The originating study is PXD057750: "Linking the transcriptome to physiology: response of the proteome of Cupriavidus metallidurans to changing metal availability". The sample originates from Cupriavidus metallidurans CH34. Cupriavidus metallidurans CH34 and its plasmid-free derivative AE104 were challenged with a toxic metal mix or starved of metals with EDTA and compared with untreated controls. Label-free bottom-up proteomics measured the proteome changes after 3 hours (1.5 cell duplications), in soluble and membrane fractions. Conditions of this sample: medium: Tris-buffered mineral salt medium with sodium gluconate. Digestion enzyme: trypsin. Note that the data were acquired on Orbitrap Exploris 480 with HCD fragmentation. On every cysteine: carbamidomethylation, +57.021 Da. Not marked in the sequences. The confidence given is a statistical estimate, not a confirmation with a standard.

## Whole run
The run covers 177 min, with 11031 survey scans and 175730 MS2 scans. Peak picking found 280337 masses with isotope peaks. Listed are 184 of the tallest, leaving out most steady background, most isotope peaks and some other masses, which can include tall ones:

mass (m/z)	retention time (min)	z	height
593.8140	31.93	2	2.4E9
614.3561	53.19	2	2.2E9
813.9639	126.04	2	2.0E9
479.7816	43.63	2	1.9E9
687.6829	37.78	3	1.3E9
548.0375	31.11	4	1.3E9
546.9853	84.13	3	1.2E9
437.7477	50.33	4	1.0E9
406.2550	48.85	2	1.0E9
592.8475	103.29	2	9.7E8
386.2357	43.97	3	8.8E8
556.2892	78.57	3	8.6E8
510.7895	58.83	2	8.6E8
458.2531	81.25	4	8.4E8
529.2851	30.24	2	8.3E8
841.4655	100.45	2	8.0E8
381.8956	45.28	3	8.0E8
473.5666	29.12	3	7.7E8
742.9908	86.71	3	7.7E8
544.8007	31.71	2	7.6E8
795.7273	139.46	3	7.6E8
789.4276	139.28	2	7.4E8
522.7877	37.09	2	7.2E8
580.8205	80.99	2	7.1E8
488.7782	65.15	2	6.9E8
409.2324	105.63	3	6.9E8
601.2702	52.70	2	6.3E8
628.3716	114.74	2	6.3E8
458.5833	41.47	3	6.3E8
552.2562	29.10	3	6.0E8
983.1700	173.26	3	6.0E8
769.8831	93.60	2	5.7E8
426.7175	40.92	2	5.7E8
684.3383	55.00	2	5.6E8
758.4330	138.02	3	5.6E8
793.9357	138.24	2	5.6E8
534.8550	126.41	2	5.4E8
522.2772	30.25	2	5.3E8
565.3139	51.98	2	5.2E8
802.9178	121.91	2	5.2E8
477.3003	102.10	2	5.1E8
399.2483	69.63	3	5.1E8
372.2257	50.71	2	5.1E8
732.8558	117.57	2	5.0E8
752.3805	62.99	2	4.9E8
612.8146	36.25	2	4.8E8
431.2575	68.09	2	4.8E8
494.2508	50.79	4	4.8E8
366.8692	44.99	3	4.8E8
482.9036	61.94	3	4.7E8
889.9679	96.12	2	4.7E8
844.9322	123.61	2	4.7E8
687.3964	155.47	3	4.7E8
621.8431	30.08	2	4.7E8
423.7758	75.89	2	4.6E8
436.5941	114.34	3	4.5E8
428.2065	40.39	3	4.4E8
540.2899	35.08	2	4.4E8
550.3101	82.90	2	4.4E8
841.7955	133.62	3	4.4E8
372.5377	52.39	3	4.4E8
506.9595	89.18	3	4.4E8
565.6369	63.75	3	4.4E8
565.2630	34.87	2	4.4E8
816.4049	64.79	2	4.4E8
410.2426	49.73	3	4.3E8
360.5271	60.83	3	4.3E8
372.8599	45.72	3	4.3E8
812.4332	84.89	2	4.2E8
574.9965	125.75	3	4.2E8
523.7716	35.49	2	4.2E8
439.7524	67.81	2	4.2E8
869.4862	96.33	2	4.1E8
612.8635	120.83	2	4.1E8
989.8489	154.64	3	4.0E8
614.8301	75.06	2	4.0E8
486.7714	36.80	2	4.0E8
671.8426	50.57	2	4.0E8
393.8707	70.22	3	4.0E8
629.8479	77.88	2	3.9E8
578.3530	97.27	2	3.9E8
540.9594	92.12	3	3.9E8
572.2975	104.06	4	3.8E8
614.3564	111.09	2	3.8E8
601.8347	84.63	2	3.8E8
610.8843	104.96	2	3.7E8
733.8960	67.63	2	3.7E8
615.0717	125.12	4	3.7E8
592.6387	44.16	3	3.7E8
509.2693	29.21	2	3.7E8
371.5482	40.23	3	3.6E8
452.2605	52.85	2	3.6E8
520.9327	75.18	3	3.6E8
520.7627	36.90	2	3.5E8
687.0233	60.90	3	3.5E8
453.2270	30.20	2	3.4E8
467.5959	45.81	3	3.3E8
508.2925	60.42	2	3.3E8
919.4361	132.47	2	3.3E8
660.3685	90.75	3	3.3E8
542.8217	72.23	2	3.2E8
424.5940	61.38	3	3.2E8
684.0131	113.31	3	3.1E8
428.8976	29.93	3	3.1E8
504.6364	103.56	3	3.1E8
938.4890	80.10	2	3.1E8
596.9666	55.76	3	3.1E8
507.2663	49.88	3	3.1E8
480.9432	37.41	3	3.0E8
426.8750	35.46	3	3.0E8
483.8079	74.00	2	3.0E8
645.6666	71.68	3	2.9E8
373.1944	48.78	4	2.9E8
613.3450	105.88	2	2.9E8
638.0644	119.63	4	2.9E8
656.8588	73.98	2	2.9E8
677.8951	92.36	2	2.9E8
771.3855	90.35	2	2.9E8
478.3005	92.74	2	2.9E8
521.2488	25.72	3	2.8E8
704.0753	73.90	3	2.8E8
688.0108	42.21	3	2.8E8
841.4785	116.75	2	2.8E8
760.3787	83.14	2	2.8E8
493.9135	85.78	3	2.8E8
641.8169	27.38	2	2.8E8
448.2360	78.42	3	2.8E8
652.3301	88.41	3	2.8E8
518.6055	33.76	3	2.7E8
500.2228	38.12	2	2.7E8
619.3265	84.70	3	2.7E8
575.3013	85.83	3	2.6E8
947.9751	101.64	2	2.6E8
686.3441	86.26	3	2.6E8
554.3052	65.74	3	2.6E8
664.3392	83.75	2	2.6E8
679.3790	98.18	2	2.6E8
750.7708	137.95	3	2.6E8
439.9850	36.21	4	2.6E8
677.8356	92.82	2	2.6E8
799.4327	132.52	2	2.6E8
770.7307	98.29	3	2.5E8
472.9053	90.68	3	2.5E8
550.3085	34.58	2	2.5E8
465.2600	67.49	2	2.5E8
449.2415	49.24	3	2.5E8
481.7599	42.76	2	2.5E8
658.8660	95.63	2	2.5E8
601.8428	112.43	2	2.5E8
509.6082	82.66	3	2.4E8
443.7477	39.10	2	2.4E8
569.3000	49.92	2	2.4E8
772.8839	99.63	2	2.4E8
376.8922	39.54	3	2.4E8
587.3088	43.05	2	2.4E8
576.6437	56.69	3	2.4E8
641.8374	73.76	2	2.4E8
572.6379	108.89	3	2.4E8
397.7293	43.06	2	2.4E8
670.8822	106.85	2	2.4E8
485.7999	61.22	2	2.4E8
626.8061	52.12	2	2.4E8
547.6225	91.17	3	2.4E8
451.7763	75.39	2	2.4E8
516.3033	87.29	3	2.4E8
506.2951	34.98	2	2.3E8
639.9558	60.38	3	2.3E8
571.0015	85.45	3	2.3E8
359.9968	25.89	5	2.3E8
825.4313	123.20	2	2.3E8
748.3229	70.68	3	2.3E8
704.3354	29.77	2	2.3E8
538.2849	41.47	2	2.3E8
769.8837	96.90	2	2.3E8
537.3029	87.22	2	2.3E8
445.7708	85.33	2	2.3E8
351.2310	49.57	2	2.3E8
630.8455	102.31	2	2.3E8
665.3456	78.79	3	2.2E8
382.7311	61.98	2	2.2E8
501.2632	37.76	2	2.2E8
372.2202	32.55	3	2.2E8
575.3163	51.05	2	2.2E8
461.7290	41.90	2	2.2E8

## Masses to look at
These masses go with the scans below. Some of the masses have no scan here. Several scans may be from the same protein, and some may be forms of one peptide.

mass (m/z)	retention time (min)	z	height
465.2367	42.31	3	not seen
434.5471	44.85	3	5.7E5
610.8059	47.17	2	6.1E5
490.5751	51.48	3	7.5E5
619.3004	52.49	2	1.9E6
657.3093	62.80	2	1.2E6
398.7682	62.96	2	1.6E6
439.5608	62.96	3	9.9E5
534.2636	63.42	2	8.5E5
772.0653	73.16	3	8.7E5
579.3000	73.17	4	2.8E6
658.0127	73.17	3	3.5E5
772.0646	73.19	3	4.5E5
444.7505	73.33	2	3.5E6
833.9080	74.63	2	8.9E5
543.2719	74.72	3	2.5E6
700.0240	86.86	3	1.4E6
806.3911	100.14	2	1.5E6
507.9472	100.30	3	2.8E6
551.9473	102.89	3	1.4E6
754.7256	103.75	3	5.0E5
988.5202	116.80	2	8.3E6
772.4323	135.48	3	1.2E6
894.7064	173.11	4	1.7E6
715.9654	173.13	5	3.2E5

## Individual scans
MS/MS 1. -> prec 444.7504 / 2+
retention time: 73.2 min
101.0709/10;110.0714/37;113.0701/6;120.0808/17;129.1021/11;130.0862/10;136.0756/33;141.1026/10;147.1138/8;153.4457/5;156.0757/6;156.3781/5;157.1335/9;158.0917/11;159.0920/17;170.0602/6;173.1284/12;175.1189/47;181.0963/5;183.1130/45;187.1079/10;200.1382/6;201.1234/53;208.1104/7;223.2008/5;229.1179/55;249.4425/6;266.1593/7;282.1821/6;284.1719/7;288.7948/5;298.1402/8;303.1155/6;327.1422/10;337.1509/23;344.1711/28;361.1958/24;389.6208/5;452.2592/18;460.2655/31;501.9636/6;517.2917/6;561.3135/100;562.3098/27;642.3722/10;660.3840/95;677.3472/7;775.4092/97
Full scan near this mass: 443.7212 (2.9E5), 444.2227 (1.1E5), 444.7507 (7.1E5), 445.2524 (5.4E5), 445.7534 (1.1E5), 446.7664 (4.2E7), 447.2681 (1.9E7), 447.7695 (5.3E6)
What it could be:
#1 LDVTVWR, probability 99%
From: DNA topoisomerase 4 subunit B (parE, Q1LKC8)
Interpreted peaks: 158.0917 y1-NH3, 159.0920 imm W, 175.1189 y1, 201.1234 a2, 229.1179 b2, 344.1711 y2-NH3, 361.1958 y2, 460.2655 y3, 561.3135 y4, 642.3722 y5-H2O, 660.3840 y5, 775.4092 y6

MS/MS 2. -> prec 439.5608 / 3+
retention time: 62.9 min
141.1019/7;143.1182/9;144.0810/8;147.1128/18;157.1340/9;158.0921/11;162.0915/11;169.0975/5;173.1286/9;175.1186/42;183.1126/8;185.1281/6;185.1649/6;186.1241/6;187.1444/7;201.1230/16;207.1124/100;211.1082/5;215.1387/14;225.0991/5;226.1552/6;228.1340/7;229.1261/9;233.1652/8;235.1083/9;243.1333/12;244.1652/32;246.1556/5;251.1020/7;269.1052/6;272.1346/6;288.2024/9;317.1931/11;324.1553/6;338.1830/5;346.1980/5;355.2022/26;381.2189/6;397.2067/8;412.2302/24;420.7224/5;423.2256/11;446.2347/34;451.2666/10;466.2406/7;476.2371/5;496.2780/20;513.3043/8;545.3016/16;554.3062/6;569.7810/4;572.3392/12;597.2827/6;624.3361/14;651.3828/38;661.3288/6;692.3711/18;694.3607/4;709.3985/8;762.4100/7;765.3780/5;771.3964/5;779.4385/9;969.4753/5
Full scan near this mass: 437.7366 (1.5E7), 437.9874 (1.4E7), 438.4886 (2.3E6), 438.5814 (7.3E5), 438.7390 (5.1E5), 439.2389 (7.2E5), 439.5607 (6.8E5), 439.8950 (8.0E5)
What it could be:
#1 SFIEMHSLQPK, probability 99%
From: DNA topoisomerase 4 subunit B (parE, Q1LKC8)
Interpreted peaks: 147.1128 y1, 207.1124 a2, 226.1552 y2-H2O, 235.1083 b2, 244.1652 y2, 338.1830 HSL internal, 346.1980 y6-H2O^2, 355.2022 y6^2, 420.7224 y7^2, 466.2406 HSLQ internal, 476.2371 y8-H2O^2, 572.3392 y5, 692.3711 y6-NH3, 709.3985 y6, 969.4753 y8

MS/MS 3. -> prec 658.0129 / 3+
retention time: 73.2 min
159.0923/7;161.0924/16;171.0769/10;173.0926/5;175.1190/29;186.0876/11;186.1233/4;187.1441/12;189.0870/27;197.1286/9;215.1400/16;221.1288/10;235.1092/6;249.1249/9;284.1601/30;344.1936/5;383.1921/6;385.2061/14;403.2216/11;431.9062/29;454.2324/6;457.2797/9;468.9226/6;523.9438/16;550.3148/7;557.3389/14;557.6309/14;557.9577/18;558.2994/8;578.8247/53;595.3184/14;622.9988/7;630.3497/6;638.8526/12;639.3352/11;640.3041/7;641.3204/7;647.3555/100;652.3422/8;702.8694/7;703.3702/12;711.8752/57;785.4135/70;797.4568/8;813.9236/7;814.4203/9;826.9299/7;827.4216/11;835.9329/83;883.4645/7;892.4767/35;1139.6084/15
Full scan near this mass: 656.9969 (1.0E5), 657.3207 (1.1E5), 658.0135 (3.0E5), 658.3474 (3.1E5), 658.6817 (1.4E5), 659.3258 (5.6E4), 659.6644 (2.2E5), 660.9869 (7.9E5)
What it could be:
#1 STLTFEHGGEVTRPLATR, probability 99%
From: DNA topoisomerase 4 subunit B (parE, Q1LKC8)
Interpreted peaks: 161.0924 a2, 171.0769 b2-H2O, 173.0926 AT internal, 175.1190 y1, 187.1441 TL-CO internal, 189.0870 b2, 197.1286 TL-H2O internal, 215.1400 TL internal, 221.1288 TF-CO internal, 249.1249 TF internal, 284.1601 b3-H2O, 385.2061 b4-H2O, 403.2216 b4, 457.2797 y8^2, 550.3148 y10^2, 557.3389 y5, 578.8247 y11^2, 595.3184 y16^3, 647.3555 y12^2, 652.3422 parent-NH3^3, 702.8694 y13-H2O^2, 703.3702 y13-H2O^2 isotope, 711.8752 y13^2, 785.4135 y14^2, 797.4568 y7-NH3, 826.9299 y15-H2O^2, 827.4216 y15-NH3^2, 835.9329 y15^2, 883.4645 y16-H2O^2, 892.4767 y16^2, 1139.6084 y11-NH3

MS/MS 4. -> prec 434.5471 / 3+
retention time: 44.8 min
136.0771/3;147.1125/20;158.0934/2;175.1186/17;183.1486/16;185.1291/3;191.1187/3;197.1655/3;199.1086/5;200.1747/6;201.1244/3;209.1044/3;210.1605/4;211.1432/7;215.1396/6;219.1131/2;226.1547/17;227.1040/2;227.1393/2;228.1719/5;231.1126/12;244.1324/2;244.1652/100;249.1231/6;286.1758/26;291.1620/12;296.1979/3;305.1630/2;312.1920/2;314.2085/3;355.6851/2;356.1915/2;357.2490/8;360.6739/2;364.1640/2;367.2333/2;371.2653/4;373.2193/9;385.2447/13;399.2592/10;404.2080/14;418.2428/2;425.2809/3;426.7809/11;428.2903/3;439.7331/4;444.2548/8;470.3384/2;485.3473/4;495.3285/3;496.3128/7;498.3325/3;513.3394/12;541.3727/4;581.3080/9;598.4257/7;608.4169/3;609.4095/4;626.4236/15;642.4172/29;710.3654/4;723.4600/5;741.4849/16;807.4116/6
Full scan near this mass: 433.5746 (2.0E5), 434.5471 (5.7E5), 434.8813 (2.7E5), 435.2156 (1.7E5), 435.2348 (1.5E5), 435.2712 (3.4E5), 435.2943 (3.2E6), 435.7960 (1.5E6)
What it could be:
#1 EFFAPEHAPTR, probability 99%
From: Riboflavin biosynthesis protein (ribF, Q1LJB9)
Interpreted peaks: 158.0934 y1-NH3, 175.1186 y1, 249.1231 a2, 291.1620 y5^2, 355.6851 y6^2, 356.1915 y3-NH3, 373.2193 y3, 404.2080 y7^2, 439.7331 y8^2, 444.2548 y4, 581.3080 y5, 710.3654 y6, 807.4116 y7
Apparently also in the isolation window: KVTLAIPK/2 at m/z 435.29, with 147.1125 y1, 228.1719 b2, 244.1652 y2, 357.2490 y3, 428.2903 y4, 513.3394 b5, 541.3727 y5, 626.4236 b6, 642.4172 y6, 741.4849 y7

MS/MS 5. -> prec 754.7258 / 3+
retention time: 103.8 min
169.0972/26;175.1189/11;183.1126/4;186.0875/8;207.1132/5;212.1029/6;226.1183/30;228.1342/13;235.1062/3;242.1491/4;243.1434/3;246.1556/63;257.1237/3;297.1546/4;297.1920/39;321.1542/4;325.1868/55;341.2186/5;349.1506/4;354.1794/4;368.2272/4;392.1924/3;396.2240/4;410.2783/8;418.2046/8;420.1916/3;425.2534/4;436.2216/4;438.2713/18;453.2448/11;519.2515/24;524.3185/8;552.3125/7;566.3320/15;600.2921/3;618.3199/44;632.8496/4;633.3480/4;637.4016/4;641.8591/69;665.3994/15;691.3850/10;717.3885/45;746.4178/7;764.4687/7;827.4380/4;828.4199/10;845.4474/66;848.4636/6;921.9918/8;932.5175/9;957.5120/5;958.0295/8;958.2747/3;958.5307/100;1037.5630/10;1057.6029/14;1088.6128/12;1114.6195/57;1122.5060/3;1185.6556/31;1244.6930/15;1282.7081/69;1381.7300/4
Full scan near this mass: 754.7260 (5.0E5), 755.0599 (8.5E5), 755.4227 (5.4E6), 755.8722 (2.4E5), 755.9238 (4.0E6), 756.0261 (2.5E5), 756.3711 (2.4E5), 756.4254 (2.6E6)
What it could be:
#1 GGAYAFSGGLHGVGVSVTNALATR, probability 90%
From: DNA topoisomerase 4 subunit B (parE, Q1LKC8)
Interpreted peaks: 175.1189 y1, 186.0875 b3, 321.1542 a4, 349.1506 b4, 392.1924 a5, 420.1916 b5, 691.3850 y14^2, 746.4178 y7, 848.4636 y18^2, 921.9918 y19^2, 932.5175 y9, 957.5120 y20^2, 1088.6128 y11, 1244.6930 y13
Apparently also in the isolation window: AGVPAGVLQVVTGDAR/2 at m/z 755.42, with 228.1342 b3, 246.1556 y2, 325.1868 b4, 396.2240 b5, 418.2046 y4, 453.2448 b6, 519.2515 y5, 552.3125 b7, 618.3199 y6, 665.3994 b8, 717.3885 y7, 845.4474 y8, 958.5307 y9, 1057.6029 y10, 1114.6195 y11, 1185.6556 y12, 1282.7081 y13

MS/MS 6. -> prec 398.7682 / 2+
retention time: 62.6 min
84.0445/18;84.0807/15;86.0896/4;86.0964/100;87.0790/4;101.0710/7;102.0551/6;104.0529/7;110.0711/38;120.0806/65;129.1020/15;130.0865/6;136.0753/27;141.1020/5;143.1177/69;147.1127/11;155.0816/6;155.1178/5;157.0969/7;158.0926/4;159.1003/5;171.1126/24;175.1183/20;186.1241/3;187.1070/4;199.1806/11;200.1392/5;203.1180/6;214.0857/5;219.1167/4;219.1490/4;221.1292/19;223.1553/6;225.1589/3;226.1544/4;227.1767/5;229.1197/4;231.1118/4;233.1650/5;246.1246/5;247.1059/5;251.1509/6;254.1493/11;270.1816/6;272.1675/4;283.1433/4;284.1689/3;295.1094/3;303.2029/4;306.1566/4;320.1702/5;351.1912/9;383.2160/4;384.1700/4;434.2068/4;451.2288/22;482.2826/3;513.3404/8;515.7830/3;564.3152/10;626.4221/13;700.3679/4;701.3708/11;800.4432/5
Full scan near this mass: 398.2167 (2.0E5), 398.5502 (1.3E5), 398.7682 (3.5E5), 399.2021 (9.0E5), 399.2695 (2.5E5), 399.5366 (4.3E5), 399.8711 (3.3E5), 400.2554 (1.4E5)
What it could be:
#1 AVLLPGVK, probability 85%
#2 anything else, probability 15%
From: DNA topoisomerase 4 subunit B (parE, Q1LKC8)
Interpreted peaks: 84.0807 imm K-NH3, 86.0964 imm L/I, 129.1020 y1-H2O, 130.0865 y1-NH3, 143.1177 a2, 147.1127 y1, 171.1126 b2, 254.1493 PGV internal, 303.2029 y3, 513.3404 y5, 626.4221 y6

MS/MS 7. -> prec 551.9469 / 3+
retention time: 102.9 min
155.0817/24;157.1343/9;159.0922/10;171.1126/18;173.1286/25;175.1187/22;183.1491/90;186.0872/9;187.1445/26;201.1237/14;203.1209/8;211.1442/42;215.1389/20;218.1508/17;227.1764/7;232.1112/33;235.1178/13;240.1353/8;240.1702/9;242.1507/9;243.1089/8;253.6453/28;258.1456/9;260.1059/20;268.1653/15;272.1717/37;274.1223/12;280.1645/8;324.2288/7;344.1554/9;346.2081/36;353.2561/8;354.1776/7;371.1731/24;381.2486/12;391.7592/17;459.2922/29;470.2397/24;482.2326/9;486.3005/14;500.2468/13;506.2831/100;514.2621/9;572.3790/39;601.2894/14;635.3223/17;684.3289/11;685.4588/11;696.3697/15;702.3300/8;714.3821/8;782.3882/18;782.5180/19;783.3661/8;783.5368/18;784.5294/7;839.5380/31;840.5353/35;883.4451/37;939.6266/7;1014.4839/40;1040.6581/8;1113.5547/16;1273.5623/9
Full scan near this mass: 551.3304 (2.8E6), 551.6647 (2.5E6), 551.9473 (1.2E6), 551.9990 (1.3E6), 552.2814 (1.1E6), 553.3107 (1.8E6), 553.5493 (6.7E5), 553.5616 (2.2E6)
What it could be:
#1 GLPLCVMTFEPHPR, probability 99%
From: Riboflavin biosynthesis protein (ribF, Q1LJB9)
Interpreted peaks: 171.1126 b2, 175.1187 y1, 240.1702 a3, 253.6453 y4^2, 268.1653 b3, 272.1717 y2, 324.2288 LPL internal, 353.2561 a4, 371.1731 PLC internal, 381.2486 b4, 470.2397 PLCV internal, 506.2831 y4, 635.3223 y5, 702.3300 PLCVMT internal, 782.3882 y6, 883.4451 y7, 1014.4839 y8, 1113.5547 y9

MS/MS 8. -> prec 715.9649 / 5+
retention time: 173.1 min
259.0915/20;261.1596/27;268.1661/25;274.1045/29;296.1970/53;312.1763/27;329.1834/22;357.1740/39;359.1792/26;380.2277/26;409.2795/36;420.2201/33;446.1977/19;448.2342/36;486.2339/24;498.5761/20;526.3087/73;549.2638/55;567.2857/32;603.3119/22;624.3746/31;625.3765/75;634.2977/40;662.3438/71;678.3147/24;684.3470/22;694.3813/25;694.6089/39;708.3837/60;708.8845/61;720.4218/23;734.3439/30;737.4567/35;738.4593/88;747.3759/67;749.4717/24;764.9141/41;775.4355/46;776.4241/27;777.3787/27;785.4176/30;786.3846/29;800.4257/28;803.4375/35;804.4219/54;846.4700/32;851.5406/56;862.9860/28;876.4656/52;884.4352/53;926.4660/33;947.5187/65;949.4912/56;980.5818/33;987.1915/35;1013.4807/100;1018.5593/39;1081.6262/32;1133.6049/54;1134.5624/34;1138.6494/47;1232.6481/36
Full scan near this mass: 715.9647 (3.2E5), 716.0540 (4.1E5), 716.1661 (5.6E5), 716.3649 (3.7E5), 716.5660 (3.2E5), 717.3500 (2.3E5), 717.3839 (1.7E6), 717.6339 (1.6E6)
What it could be:
#1 TDNPLHVVQEVIDNASDEALGGYGTEILVTLHR, probability 99%
From: DNA topoisomerase 4 subunit B (parE, Q1LKC8)
Interpreted peaks: 274.1045 ASD internal, 312.1763 y2, 357.1740 VQE internal, 380.2277 y10^3, 526.3087 y4, 567.2857 b10^2, 625.3765 y5, 678.3147 b6, 708.3837 y13^2, 708.8845 y13^2 isotope, 738.4593 y6, 764.9141 y14^2, 777.3787 b7, 851.5406 y7, 876.4656 b8, 980.5818 y8, 1081.6262 y9, 1134.5624 b32^3, 1138.6494 y10, 1232.6481 b11

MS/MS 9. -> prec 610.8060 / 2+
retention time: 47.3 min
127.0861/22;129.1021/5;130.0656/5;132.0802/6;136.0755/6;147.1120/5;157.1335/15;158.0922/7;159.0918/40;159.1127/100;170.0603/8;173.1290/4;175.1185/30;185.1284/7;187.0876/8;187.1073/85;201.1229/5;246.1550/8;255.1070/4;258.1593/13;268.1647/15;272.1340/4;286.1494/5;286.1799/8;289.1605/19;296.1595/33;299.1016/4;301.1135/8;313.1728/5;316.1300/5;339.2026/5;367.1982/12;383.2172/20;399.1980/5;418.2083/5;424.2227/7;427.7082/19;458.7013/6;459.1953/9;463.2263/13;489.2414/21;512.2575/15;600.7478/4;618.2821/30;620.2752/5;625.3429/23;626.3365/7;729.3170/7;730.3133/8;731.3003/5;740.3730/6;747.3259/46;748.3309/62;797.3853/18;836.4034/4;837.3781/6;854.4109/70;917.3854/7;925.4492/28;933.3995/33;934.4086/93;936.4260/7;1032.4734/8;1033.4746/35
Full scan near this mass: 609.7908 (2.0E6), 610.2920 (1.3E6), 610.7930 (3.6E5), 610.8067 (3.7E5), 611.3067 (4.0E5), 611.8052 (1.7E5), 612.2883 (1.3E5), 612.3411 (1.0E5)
What it could be:
#1 (-17.03)-QALAGGDLEHAR, probability 99%
From: Riboflavin biosynthesis protein (ribF, Q1LJB9)
Interpreted peaks: 158.0922 y1-NH3, 175.1185 y1, 246.1550 y2, 268.1647 a3, 296.1595 b3, 301.1135 AGGD internal, 339.2026 a4, 367.1982 b4, 383.2172 y3, 399.1980 y7^2, 424.2227 b5, 427.7082 y8^2, 463.2263 y9^2, 512.2575 y4, 625.3429 y5, 740.3730 y6, 797.3853 y7, 836.4034 y8-H2O, 837.3781 y8-NH3, 854.4109 y8, 925.4492 y9
Apparently also in the isolation window: SVVWEEAENR/2 at m/z 609.79, with 187.1073 b2, 289.1605 y2, 489.2414 y4, 618.2821 y5, 747.3259 y6, 933.3995 y7, 1032.4734 y8

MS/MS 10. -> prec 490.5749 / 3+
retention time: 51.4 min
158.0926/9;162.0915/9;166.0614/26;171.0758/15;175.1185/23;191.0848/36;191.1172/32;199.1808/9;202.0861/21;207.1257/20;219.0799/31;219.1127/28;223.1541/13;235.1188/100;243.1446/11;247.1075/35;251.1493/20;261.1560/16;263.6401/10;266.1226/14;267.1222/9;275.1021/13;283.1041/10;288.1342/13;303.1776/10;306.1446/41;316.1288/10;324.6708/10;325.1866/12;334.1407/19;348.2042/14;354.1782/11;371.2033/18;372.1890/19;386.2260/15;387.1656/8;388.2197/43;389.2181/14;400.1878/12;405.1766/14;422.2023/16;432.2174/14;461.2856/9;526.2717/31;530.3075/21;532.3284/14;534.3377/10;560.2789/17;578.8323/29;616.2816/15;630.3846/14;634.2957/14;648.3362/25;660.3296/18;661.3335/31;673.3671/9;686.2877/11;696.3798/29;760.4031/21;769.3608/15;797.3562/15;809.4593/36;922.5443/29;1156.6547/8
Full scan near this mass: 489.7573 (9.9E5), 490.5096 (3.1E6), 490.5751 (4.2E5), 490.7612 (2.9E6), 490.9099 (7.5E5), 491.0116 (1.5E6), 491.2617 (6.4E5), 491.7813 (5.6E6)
What it could be:
#1 RAGDFSYLQEAGR, probability 90%
From: Riboflavin biosynthesis protein (ribF, Q1LJB9)
Interpreted peaks: 158.0926 y1-NH3, 175.1185 y1, 303.1776 y3, 400.1878 b4, 432.2174 y4, 560.2789 y5, 616.2816 b6-H2O, 634.2957 b6, 673.3671 y6, 769.3608 a7, 797.3562 b7

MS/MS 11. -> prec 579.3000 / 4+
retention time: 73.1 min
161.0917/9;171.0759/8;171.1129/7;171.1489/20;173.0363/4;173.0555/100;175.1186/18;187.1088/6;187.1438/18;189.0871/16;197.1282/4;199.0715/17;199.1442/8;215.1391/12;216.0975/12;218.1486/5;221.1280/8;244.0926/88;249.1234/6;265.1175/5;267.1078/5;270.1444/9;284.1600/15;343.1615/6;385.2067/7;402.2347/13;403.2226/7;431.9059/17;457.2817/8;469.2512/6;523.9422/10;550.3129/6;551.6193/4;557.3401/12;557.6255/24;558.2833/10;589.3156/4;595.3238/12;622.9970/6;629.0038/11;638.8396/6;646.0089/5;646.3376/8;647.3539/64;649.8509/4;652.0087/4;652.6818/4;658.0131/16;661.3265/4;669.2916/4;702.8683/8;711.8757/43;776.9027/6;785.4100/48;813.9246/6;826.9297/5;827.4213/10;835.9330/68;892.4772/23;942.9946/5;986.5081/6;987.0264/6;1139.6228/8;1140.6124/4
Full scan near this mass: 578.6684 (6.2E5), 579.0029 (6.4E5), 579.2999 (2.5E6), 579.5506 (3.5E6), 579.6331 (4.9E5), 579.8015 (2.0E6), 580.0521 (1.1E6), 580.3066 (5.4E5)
Against scan 3, this peptide measures about 342.15 Da heavier. The two peak together, so the shorter may have broken off the longer in the ion source. Recurring here: scan 3's y8^2, y10^2, y12^2, y13^2, y14^2, y15^2, y16^2 and y16^3.
What it could be:
#1 DGAVSTLTFEHGGEVTRPLATR, probability 99%
From: DNA topoisomerase 4 subunit B (parE, Q1LKC8)
Interpreted peaks: 161.0917 ST-CO internal, 171.0759 ST-H2O internal, 171.1129 AV internal, 173.0555 b2, 175.1186 y1, 187.1088 VS internal, 187.1438 TL-CO internal, 189.0871 ST internal, 197.1282 TL-H2O internal, 215.1391 TL internal, 216.0975 a3, 221.1280 TF-CO internal, 244.0926 b3, 249.1234 TF internal, 267.1078 EH internal, 343.1615 b4, 431.9059 y12^3, 457.2817 y8^2, 523.9422 y14^3, 550.3129 y10^2, 557.3401 y5, 557.6255 y15^3, 595.3238 y16^3, 629.0038 y17^3, 638.8396 y12-NH3^2, 647.3539 y12^2, 658.0131 y18^3, 702.8683 y13-H2O^2, 711.8757 y13^2, 776.9027 y14-NH3^2, 785.4100 y14^2, 826.9297 y15-H2O^2, 827.4213 y15-NH3^2, 835.9330 y15^2, 892.4772 y16^2, 942.9946 y17^2, 986.5081 y18^2, 1139.6228 y11-NH3

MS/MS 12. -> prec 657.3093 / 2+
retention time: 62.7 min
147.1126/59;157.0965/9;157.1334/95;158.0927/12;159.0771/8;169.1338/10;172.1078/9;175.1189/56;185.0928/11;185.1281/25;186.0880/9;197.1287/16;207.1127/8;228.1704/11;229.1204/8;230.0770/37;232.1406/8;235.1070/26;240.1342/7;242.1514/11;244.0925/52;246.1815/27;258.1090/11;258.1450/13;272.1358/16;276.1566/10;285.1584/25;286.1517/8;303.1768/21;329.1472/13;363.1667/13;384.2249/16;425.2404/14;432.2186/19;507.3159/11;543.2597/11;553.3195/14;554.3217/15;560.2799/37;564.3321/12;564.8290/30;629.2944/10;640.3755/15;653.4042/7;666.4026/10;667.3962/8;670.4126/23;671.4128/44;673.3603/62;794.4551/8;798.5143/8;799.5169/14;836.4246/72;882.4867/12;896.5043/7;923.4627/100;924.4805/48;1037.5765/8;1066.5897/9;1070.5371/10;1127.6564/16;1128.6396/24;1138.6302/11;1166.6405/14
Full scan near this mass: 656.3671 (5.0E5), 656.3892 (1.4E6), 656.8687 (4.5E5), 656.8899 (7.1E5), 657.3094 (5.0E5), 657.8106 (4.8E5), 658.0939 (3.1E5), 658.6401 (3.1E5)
Relative to scan 10, this peptide measures about 156.10 Da lighter. Recurring here: scan 10's y1, y3, y4, y5 and y6. Shifted by that mass: that scan's b4 to 244.0925 (b3 here).
What it could be:
#1 AGDFSYLQEAGR, probability 99%
From: Riboflavin biosynthesis protein (ribF, Q1LJB9)
Interpreted peaks: 158.0927 y1-NH3, 175.1189 y1, 232.1406 y2, 244.0925 b3, 258.1090 EAG internal, 286.1517 y3-NH3, 303.1768 y3, 329.1472 QEA internal, 432.2186 y4, 543.2597 y5-NH3, 560.2799 y5, 673.3603 y6, 836.4246 y7, 923.4627 y8, 1070.5371 y9

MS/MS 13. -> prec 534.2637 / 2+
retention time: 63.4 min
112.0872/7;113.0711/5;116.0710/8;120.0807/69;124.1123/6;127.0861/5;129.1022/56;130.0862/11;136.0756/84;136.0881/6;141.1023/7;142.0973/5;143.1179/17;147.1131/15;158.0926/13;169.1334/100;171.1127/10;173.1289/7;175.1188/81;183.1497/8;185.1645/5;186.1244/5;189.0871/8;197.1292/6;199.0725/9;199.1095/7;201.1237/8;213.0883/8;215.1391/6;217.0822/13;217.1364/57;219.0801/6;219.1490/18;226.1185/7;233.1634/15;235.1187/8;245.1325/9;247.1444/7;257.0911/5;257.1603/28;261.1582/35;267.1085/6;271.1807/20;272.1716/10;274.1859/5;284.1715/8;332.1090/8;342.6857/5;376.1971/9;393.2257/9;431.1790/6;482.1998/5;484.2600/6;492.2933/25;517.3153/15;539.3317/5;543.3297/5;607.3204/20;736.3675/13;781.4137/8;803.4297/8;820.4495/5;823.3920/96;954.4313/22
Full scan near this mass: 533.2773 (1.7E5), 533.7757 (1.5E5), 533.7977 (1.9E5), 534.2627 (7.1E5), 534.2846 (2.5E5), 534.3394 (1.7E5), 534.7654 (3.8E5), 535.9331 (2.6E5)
What it could be:
#1 LMSEDVFAR, probability 99%
From: DNA topoisomerase 4 subunit B (parE, Q1LKC8)
Interpreted peaks: 112.0872 imm R-NH3, 120.0807 imm F, 158.0926 y1-NH3, 175.1188 y1, 217.1364 a2, 245.1325 b2, 332.1090 SED internal, 376.1971 y3-NH3, 393.2257 y3, 431.1790 SEDV internal, 492.2933 y4, 607.3204 y5, 736.3675 y6, 823.3920 y7, 954.4313 y8

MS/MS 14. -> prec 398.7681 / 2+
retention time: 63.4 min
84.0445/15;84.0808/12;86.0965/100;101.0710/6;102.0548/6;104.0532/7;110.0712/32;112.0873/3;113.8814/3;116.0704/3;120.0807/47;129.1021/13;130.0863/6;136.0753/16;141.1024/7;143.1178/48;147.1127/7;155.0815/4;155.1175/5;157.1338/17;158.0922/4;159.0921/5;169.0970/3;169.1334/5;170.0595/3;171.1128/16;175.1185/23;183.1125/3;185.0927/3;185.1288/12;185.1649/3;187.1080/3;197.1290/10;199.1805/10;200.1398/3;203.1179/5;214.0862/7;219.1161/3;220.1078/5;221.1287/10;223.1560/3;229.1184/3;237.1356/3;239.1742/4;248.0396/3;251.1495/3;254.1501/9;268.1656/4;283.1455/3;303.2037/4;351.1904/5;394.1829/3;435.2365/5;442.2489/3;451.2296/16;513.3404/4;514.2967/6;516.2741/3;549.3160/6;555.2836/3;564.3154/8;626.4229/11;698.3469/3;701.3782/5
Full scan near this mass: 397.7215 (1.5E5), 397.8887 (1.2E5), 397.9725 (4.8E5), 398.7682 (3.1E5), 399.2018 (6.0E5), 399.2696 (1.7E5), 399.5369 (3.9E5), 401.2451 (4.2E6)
The same precursor as scan 6. The peaks in common include that scan's b2, y1, y3, y5 and y6.
What it could be:
#1 AVLLPGVK, probability 90%
From: DNA topoisomerase 4 subunit B (parE, Q1LKC8)
Interpreted peaks: 84.0808 imm K-NH3, 86.0965 imm L/I, 129.1021 y1-H2O, 130.0863 y1-NH3, 143.1178 a2, 147.1127 y1, 171.1128 b2, 254.1501 PGV internal, 268.1656 LPG internal, 303.2037 y3, 513.3404 y5, 626.4229 y6

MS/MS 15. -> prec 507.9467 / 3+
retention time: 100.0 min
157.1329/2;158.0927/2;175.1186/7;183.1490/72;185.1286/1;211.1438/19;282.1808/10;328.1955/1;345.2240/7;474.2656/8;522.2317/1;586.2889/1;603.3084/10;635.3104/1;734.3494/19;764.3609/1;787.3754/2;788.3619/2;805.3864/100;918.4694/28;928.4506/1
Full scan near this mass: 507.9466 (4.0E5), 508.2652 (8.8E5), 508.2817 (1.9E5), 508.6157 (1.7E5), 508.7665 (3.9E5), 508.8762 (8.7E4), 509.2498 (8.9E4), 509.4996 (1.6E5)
What it could be: none found

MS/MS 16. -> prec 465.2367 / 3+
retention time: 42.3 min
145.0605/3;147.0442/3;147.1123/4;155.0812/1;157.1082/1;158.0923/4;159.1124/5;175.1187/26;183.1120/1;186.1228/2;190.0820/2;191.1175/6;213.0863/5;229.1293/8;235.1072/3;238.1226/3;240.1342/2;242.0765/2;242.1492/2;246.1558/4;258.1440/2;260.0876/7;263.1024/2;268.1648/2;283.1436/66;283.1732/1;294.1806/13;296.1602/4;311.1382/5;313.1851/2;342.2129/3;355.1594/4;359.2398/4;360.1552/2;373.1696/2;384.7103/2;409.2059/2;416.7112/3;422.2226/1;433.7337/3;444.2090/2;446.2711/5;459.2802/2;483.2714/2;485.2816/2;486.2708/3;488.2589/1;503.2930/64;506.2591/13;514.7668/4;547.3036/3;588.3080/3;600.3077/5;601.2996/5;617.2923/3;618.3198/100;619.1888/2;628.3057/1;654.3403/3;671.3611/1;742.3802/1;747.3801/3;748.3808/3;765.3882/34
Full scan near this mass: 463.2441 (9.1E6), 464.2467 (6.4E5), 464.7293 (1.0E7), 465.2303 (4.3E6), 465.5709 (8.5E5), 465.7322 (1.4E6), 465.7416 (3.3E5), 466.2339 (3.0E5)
What it could be:
#1 AFFGQTAPDAGRR, probability 90%
From: Riboflavin biosynthesis protein (ribF, Q1LJB9)
Interpreted peaks: 157.1082 y1-H2O, 158.0923 y1-NH3, 175.1187 y1, 191.1175 a2, 422.2226 y8^2, 459.2802 y4, 506.2591 y10-NH3^2, 514.7668 y10^2, 588.3080 y11^2, 601.2996 b12-H2O^2, 654.3403 y6-NH3, 671.3611 y6
Apparently also in the isolation window: YFDGSLAR/2 at m/z 464.73, with 246.1558 y2, 311.1382 b2, 359.2398 y3, 446.2711 y4, 503.2930 y5, 618.3198 y6, 765.3882 y7

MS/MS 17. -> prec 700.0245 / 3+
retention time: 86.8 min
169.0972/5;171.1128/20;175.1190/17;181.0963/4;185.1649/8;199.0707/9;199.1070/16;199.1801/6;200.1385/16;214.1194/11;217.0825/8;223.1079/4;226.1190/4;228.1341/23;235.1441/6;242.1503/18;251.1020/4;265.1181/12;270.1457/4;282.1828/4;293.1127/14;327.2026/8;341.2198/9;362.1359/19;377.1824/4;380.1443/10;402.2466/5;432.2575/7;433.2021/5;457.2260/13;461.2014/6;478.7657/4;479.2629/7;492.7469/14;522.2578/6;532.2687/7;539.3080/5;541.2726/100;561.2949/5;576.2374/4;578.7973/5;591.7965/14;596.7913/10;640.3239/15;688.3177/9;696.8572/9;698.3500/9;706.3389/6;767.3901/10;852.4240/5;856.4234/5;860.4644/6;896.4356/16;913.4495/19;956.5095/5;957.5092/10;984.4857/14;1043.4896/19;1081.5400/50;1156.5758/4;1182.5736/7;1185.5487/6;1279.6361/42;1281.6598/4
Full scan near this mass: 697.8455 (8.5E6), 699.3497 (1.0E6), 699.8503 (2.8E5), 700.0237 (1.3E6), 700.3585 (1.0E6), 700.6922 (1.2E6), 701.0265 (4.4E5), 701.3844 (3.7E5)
What it could be:
#1 ESYVNLIPTPAGGTHESGLR, probability 99%
From: DNA topoisomerase 4 subunit B (parE, Q1LKC8)
Interpreted peaks: 169.0972 PA internal, 171.1128 GL internal, 175.1190 y1, 181.0963 PT-H2O internal, 199.0707 b2-H2O, 199.1070 PT internal, 200.1385 NL-CO internal, 214.1194 VN internal, 217.0825 b2, 223.1079 SY-CO internal, 226.1190 PAG internal, 228.1341 NL internal, 251.1020 SY internal, 270.1457 TPA internal, 327.2026 VNL internal, 341.2198 NLI internal, 362.1359 b3-H2O, 377.1824 YVN internal, 380.1443 b3, 432.2575 y4, 457.2260 y9^2, 461.2014 b4-H2O, 492.7469 y10^2, 532.2687 y11-H2O^2, 541.2726 y11^2, 561.2949 y5, 576.2374 b5-NH3, 591.7965 y12^2, 640.3239 y13^2, 696.8572 y14^2, 698.3500 y6, 706.3389 b6, 856.4234 y8, 913.4495 y9, 984.4857 y10, 1081.5400 y11, 1182.5736 y12, 1279.6361 y13, 1281.6598 b13-H2O

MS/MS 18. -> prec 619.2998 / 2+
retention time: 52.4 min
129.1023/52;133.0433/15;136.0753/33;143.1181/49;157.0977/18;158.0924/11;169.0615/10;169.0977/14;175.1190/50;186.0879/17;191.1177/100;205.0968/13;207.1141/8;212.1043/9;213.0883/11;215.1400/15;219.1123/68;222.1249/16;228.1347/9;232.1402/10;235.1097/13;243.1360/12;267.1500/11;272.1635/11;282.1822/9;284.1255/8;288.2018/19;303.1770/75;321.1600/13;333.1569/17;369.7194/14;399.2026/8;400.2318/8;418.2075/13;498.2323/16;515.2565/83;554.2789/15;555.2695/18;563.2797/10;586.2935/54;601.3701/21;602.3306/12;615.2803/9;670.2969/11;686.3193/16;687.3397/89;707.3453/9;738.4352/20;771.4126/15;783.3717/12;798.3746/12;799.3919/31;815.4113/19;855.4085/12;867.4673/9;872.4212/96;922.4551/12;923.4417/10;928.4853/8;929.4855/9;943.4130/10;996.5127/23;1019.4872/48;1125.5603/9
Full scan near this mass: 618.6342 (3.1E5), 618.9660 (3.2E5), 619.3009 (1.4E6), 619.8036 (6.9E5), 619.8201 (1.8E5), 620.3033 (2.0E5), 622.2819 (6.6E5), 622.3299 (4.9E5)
Compared with scan 16, this peptide measures about 156.10 Da lighter. Recurring here: that scan's y1. Moved by the same mass: that scan's y4 to 303.1770 (y3 here), y6 to 515.2565 (y5 here).
What it could be:
#1 AFFGQTAPDAGR, probability 99%
From: Riboflavin biosynthesis protein (ribF, Q1LJB9)
Interpreted peaks: 158.0924 y1-NH3, 169.0977 AP internal, 175.1190 y1, 186.0879 GQ internal, 191.1177 a2, 205.0968 FG internal, 213.0883 PD internal, 219.1123 b2, 232.1402 y2, 284.1255 APD internal, 303.1770 y3, 333.1569 FGQ internal, 399.2026 y8-H2O^2, 418.2075 y4, 498.2323 y5-NH3, 515.2565 y5, 586.2935 y6, 687.3397 y7, 798.3746 y8-NH3, 872.4212 y9, 1019.4872 y10

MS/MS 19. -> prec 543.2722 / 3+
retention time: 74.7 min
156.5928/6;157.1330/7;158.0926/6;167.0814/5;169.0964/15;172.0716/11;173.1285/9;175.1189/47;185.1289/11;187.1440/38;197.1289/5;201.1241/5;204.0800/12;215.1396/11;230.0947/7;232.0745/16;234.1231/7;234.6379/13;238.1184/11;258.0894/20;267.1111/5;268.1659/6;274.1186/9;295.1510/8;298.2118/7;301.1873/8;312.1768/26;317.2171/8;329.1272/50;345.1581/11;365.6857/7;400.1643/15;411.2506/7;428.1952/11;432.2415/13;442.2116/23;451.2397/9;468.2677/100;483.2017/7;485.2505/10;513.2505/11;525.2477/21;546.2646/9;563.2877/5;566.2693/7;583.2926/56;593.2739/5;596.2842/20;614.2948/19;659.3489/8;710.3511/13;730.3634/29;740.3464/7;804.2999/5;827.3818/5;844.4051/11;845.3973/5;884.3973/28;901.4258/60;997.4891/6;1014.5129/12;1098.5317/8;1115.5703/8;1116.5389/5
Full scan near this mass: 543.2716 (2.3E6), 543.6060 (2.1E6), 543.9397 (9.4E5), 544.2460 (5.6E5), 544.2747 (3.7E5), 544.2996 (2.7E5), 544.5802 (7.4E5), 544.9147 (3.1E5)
What it could be:
#1 APCALTIGNFDGVHR, probability 99%
From: Riboflavin biosynthesis protein (ribF, Q1LJB9)
Interpreted peaks: 156.5928 y2^2, 157.1330 AL-CO internal, 158.0926 y1-NH3, 169.0964 b2, 172.0716 GN internal, 175.1189 y1, 185.1289 AL internal, 187.1440 LT-CO internal, 197.1289 LT-H2O internal, 204.0800 CA-CO internal, 215.1396 LT internal, 230.0947 PC-CO internal, 232.0745 CA internal, 234.6379 y4^2, 258.0894 PC internal, 295.1510 y2-NH3, 312.1768 y2, 329.1272 b3, 345.1581 CAL internal, 365.6857 y6^2, 400.1643 b4, 411.2506 y3, 442.2116 y8-H2O^2, 451.2397 y4-NH3, 468.2677 y4, 485.2505 a5, 513.2505 b5, 566.2693 y5-NH3, 583.2926 y5, 596.2842 b6-H2O, 614.2948 b6, 730.3634 y6, 827.3818 y7-NH3, 844.4051 y7, 884.3973 y8-NH3, 901.4258 y8, 997.4891 y9-NH3, 1014.5129 y9, 1098.5317 y10-NH3, 1115.5703 y10

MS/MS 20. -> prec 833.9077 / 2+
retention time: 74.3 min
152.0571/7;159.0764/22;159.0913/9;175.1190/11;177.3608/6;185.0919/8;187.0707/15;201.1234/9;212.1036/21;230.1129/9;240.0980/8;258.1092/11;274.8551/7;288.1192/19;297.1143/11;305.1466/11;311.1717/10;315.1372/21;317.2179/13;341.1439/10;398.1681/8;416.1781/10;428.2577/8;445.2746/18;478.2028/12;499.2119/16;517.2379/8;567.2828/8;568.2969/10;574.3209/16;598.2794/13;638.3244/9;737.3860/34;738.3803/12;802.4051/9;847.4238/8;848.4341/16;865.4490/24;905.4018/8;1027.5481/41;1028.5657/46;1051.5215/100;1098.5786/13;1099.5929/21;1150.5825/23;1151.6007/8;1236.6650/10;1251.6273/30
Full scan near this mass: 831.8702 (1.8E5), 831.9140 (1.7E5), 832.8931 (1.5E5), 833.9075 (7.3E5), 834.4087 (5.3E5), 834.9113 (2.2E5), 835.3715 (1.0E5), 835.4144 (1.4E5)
What it could be:
#1 TGEQTVWQYEQGLK, probability 99%
From: DNA topoisomerase 4 subunit B (parE, Q1LKC8)
Interpreted peaks: 159.0764 b2, 159.0913 imm W, 187.0707 GE internal, 201.1234 TV internal, 212.1036 QT-H2O internal, 230.1129 QT internal, 240.0980 EQ-H2O internal, 258.1092 EQ internal, 288.1192 b3, 317.2179 y3, 398.1681 b4-H2O, 416.1781 b4, 445.2746 y4, 499.2119 b5-H2O, 567.2828 y9-NH3^2, 574.3209 y5, 598.2794 b6-H2O, 737.3860 y6, 847.4238 y7-H2O, 865.4490 y7, 1051.5215 y8, 1150.5825 y9, 1251.6273 y10

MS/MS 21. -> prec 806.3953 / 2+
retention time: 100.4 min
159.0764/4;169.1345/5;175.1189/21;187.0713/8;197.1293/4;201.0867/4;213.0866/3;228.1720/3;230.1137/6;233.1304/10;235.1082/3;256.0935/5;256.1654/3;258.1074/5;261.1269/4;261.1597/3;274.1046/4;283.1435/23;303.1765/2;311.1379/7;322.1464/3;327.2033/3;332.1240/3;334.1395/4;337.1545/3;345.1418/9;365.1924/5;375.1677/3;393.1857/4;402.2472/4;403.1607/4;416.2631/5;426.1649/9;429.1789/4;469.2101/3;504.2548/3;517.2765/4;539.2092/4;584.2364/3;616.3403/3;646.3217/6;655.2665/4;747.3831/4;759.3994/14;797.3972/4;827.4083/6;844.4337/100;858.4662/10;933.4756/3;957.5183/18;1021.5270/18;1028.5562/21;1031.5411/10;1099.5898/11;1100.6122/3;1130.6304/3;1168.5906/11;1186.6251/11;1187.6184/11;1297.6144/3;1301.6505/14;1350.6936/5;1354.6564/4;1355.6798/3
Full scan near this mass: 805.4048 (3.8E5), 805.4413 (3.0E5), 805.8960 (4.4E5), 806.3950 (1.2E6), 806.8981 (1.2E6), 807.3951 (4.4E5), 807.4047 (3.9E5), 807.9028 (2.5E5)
What it could be:
#1 YFDSAAIPMAELQR, probability 99%
From: DNA topoisomerase 4 subunit B (parE, Q1LKC8)
Interpreted peaks: 159.0764 SA internal, 175.1189 y1, 201.0867 AE internal, 230.1137 SAA internal, 256.0935 DSA-H2O internal, 256.1654 AAI internal, 274.1046 DSA internal, 283.1435 a2, 303.1765 y2, 311.1379 b2, 345.1418 DSAA internal, 416.2631 y3, 426.1649 b3, 429.1789 PMAE internal, 584.2364 b5, 616.3403 y5, 655.2665 b6, 747.3831 y6, 797.3972 parent-H2O^2, 827.4083 y7-NH3, 844.4337 y7, 957.5183 y8, 1028.5562 y9, 1099.5898 y10, 1186.6251 y11, 1187.6184 y11 isotope, 1301.6505 y12

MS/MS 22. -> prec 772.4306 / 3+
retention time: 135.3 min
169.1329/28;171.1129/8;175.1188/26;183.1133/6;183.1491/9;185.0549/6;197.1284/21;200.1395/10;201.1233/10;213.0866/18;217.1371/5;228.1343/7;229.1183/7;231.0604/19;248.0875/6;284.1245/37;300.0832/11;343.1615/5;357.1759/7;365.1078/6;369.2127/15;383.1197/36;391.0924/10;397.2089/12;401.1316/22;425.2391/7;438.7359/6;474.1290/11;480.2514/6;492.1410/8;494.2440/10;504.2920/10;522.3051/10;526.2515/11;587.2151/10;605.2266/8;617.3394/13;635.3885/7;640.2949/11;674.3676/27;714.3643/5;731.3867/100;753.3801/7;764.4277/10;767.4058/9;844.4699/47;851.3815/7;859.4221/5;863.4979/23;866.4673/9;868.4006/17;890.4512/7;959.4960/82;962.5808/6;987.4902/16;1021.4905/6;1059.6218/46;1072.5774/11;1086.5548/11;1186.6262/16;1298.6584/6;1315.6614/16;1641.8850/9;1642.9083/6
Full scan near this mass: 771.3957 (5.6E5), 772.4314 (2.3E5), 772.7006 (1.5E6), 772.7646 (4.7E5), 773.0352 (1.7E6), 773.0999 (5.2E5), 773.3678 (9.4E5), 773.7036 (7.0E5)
What it could be:
#1 GIPVGIHPEEQVPVVEIVFTR, probability 90%
From: DNA topoisomerase 4 subunit B (parE, Q1LKC8)
Interpreted peaks: 171.1129 b2, 175.1188 y1, 504.2920 y4-H2O, 522.3051 y4, 635.3885 y5, 764.4277 y6, 863.4979 y7, 1059.6218 y9, 1641.8850 y14
Apparently also in the isolation window: DDCTLPDAIENIDIGGPTMLR/3 at m/z 772.70, with 231.0604 b2, 391.0924 b3, 492.1410 b4, 605.2266 b5, 674.3676 y6, 731.3867 y7, 844.4699 y8, 959.4960 y9, 1072.5774 y10, 1186.6262 y11, 1315.6614 y12

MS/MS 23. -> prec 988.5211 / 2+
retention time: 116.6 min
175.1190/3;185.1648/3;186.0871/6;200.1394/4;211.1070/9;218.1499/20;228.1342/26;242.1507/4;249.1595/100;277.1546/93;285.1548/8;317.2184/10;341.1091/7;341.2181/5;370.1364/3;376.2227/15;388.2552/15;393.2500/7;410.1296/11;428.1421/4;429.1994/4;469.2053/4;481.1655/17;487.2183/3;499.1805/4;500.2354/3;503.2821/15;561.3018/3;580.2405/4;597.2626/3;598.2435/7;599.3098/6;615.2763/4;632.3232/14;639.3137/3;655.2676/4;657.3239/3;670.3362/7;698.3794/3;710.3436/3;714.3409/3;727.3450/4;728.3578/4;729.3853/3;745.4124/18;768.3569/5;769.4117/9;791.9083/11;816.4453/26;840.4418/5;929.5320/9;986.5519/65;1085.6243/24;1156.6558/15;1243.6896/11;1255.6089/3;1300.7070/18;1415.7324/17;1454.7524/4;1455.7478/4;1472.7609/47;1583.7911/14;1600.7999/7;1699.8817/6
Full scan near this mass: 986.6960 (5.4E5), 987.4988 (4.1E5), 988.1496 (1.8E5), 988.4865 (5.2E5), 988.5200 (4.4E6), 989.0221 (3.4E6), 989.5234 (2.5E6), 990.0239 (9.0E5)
What it could be: unassigned

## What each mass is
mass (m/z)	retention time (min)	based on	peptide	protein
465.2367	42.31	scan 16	AFFGQTAPDAGRR	ribF
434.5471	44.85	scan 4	EFFAPEHAPTR	ribF
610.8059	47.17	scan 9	(-17.03)-QALAGGDLEHAR	ribF
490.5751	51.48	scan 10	RAGDFSYLQEAGR	ribF
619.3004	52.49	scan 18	AFFGQTAPDAGR	ribF
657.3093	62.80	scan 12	AGDFSYLQEAGR	ribF
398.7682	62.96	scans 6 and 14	AVLLPGVK	parE
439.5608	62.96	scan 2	SFIEMHSLQPK	parE
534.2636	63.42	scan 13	LMSEDVFAR	parE
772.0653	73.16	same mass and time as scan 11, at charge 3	DGAVSTLTFEHGGEVTRPLATR	parE
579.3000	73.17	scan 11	DGAVSTLTFEHGGEVTRPLATR	parE
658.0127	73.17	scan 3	STLTFEHGGEVTRPLATR	parE
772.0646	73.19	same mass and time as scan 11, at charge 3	DGAVSTLTFEHGGEVTRPLATR	parE
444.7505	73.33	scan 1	LDVTVWR	parE
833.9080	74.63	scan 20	TGEQTVWQYEQGLK	parE
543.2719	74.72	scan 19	APCALTIGNFDGVHR	ribF
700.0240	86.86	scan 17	ESYVNLIPTPAGGTHESGLR	parE
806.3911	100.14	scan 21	YFDSAAIPMAELQR	parE
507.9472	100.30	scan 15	not assigned	-
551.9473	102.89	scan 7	GLPLCVMTFEPHPR	ribF
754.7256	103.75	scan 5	GGAYAFSGGLHGVGVSVTNALATR	parE
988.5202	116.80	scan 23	not assigned	-
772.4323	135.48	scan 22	GIPVGIHPEEQVPVVEIVFTR	parE
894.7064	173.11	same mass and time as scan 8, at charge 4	TDNPLHVVQEVIDNASDEALGGYGTEILVTLHR	parE
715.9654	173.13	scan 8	TDNPLHVVQEVIDNASDEALGGYGTEILVTLHR	parE

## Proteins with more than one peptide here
- Scans 1, 2, 3, 5, 6, 8, 11, 13, 14, 17, 20, 21 and 22: 12 peptides of DNA topoisomerase 4 subunit B (parE, Q1LKC8). These scans cover residues 58-90, 102-122, 134-186, 207-220, 226-233, 241-254, 312-331, 340-350 and 354-362 of its 690 residues.
- Scans 4, 7, 9, 10, 12, 16, 18 and 19: 8 peptides of Riboflavin biosynthesis protein (ribF, Q1LJB9). These scans cover residues 29-43, 60-84, 146-158, 184-195 and 319-331 of its 342 residues.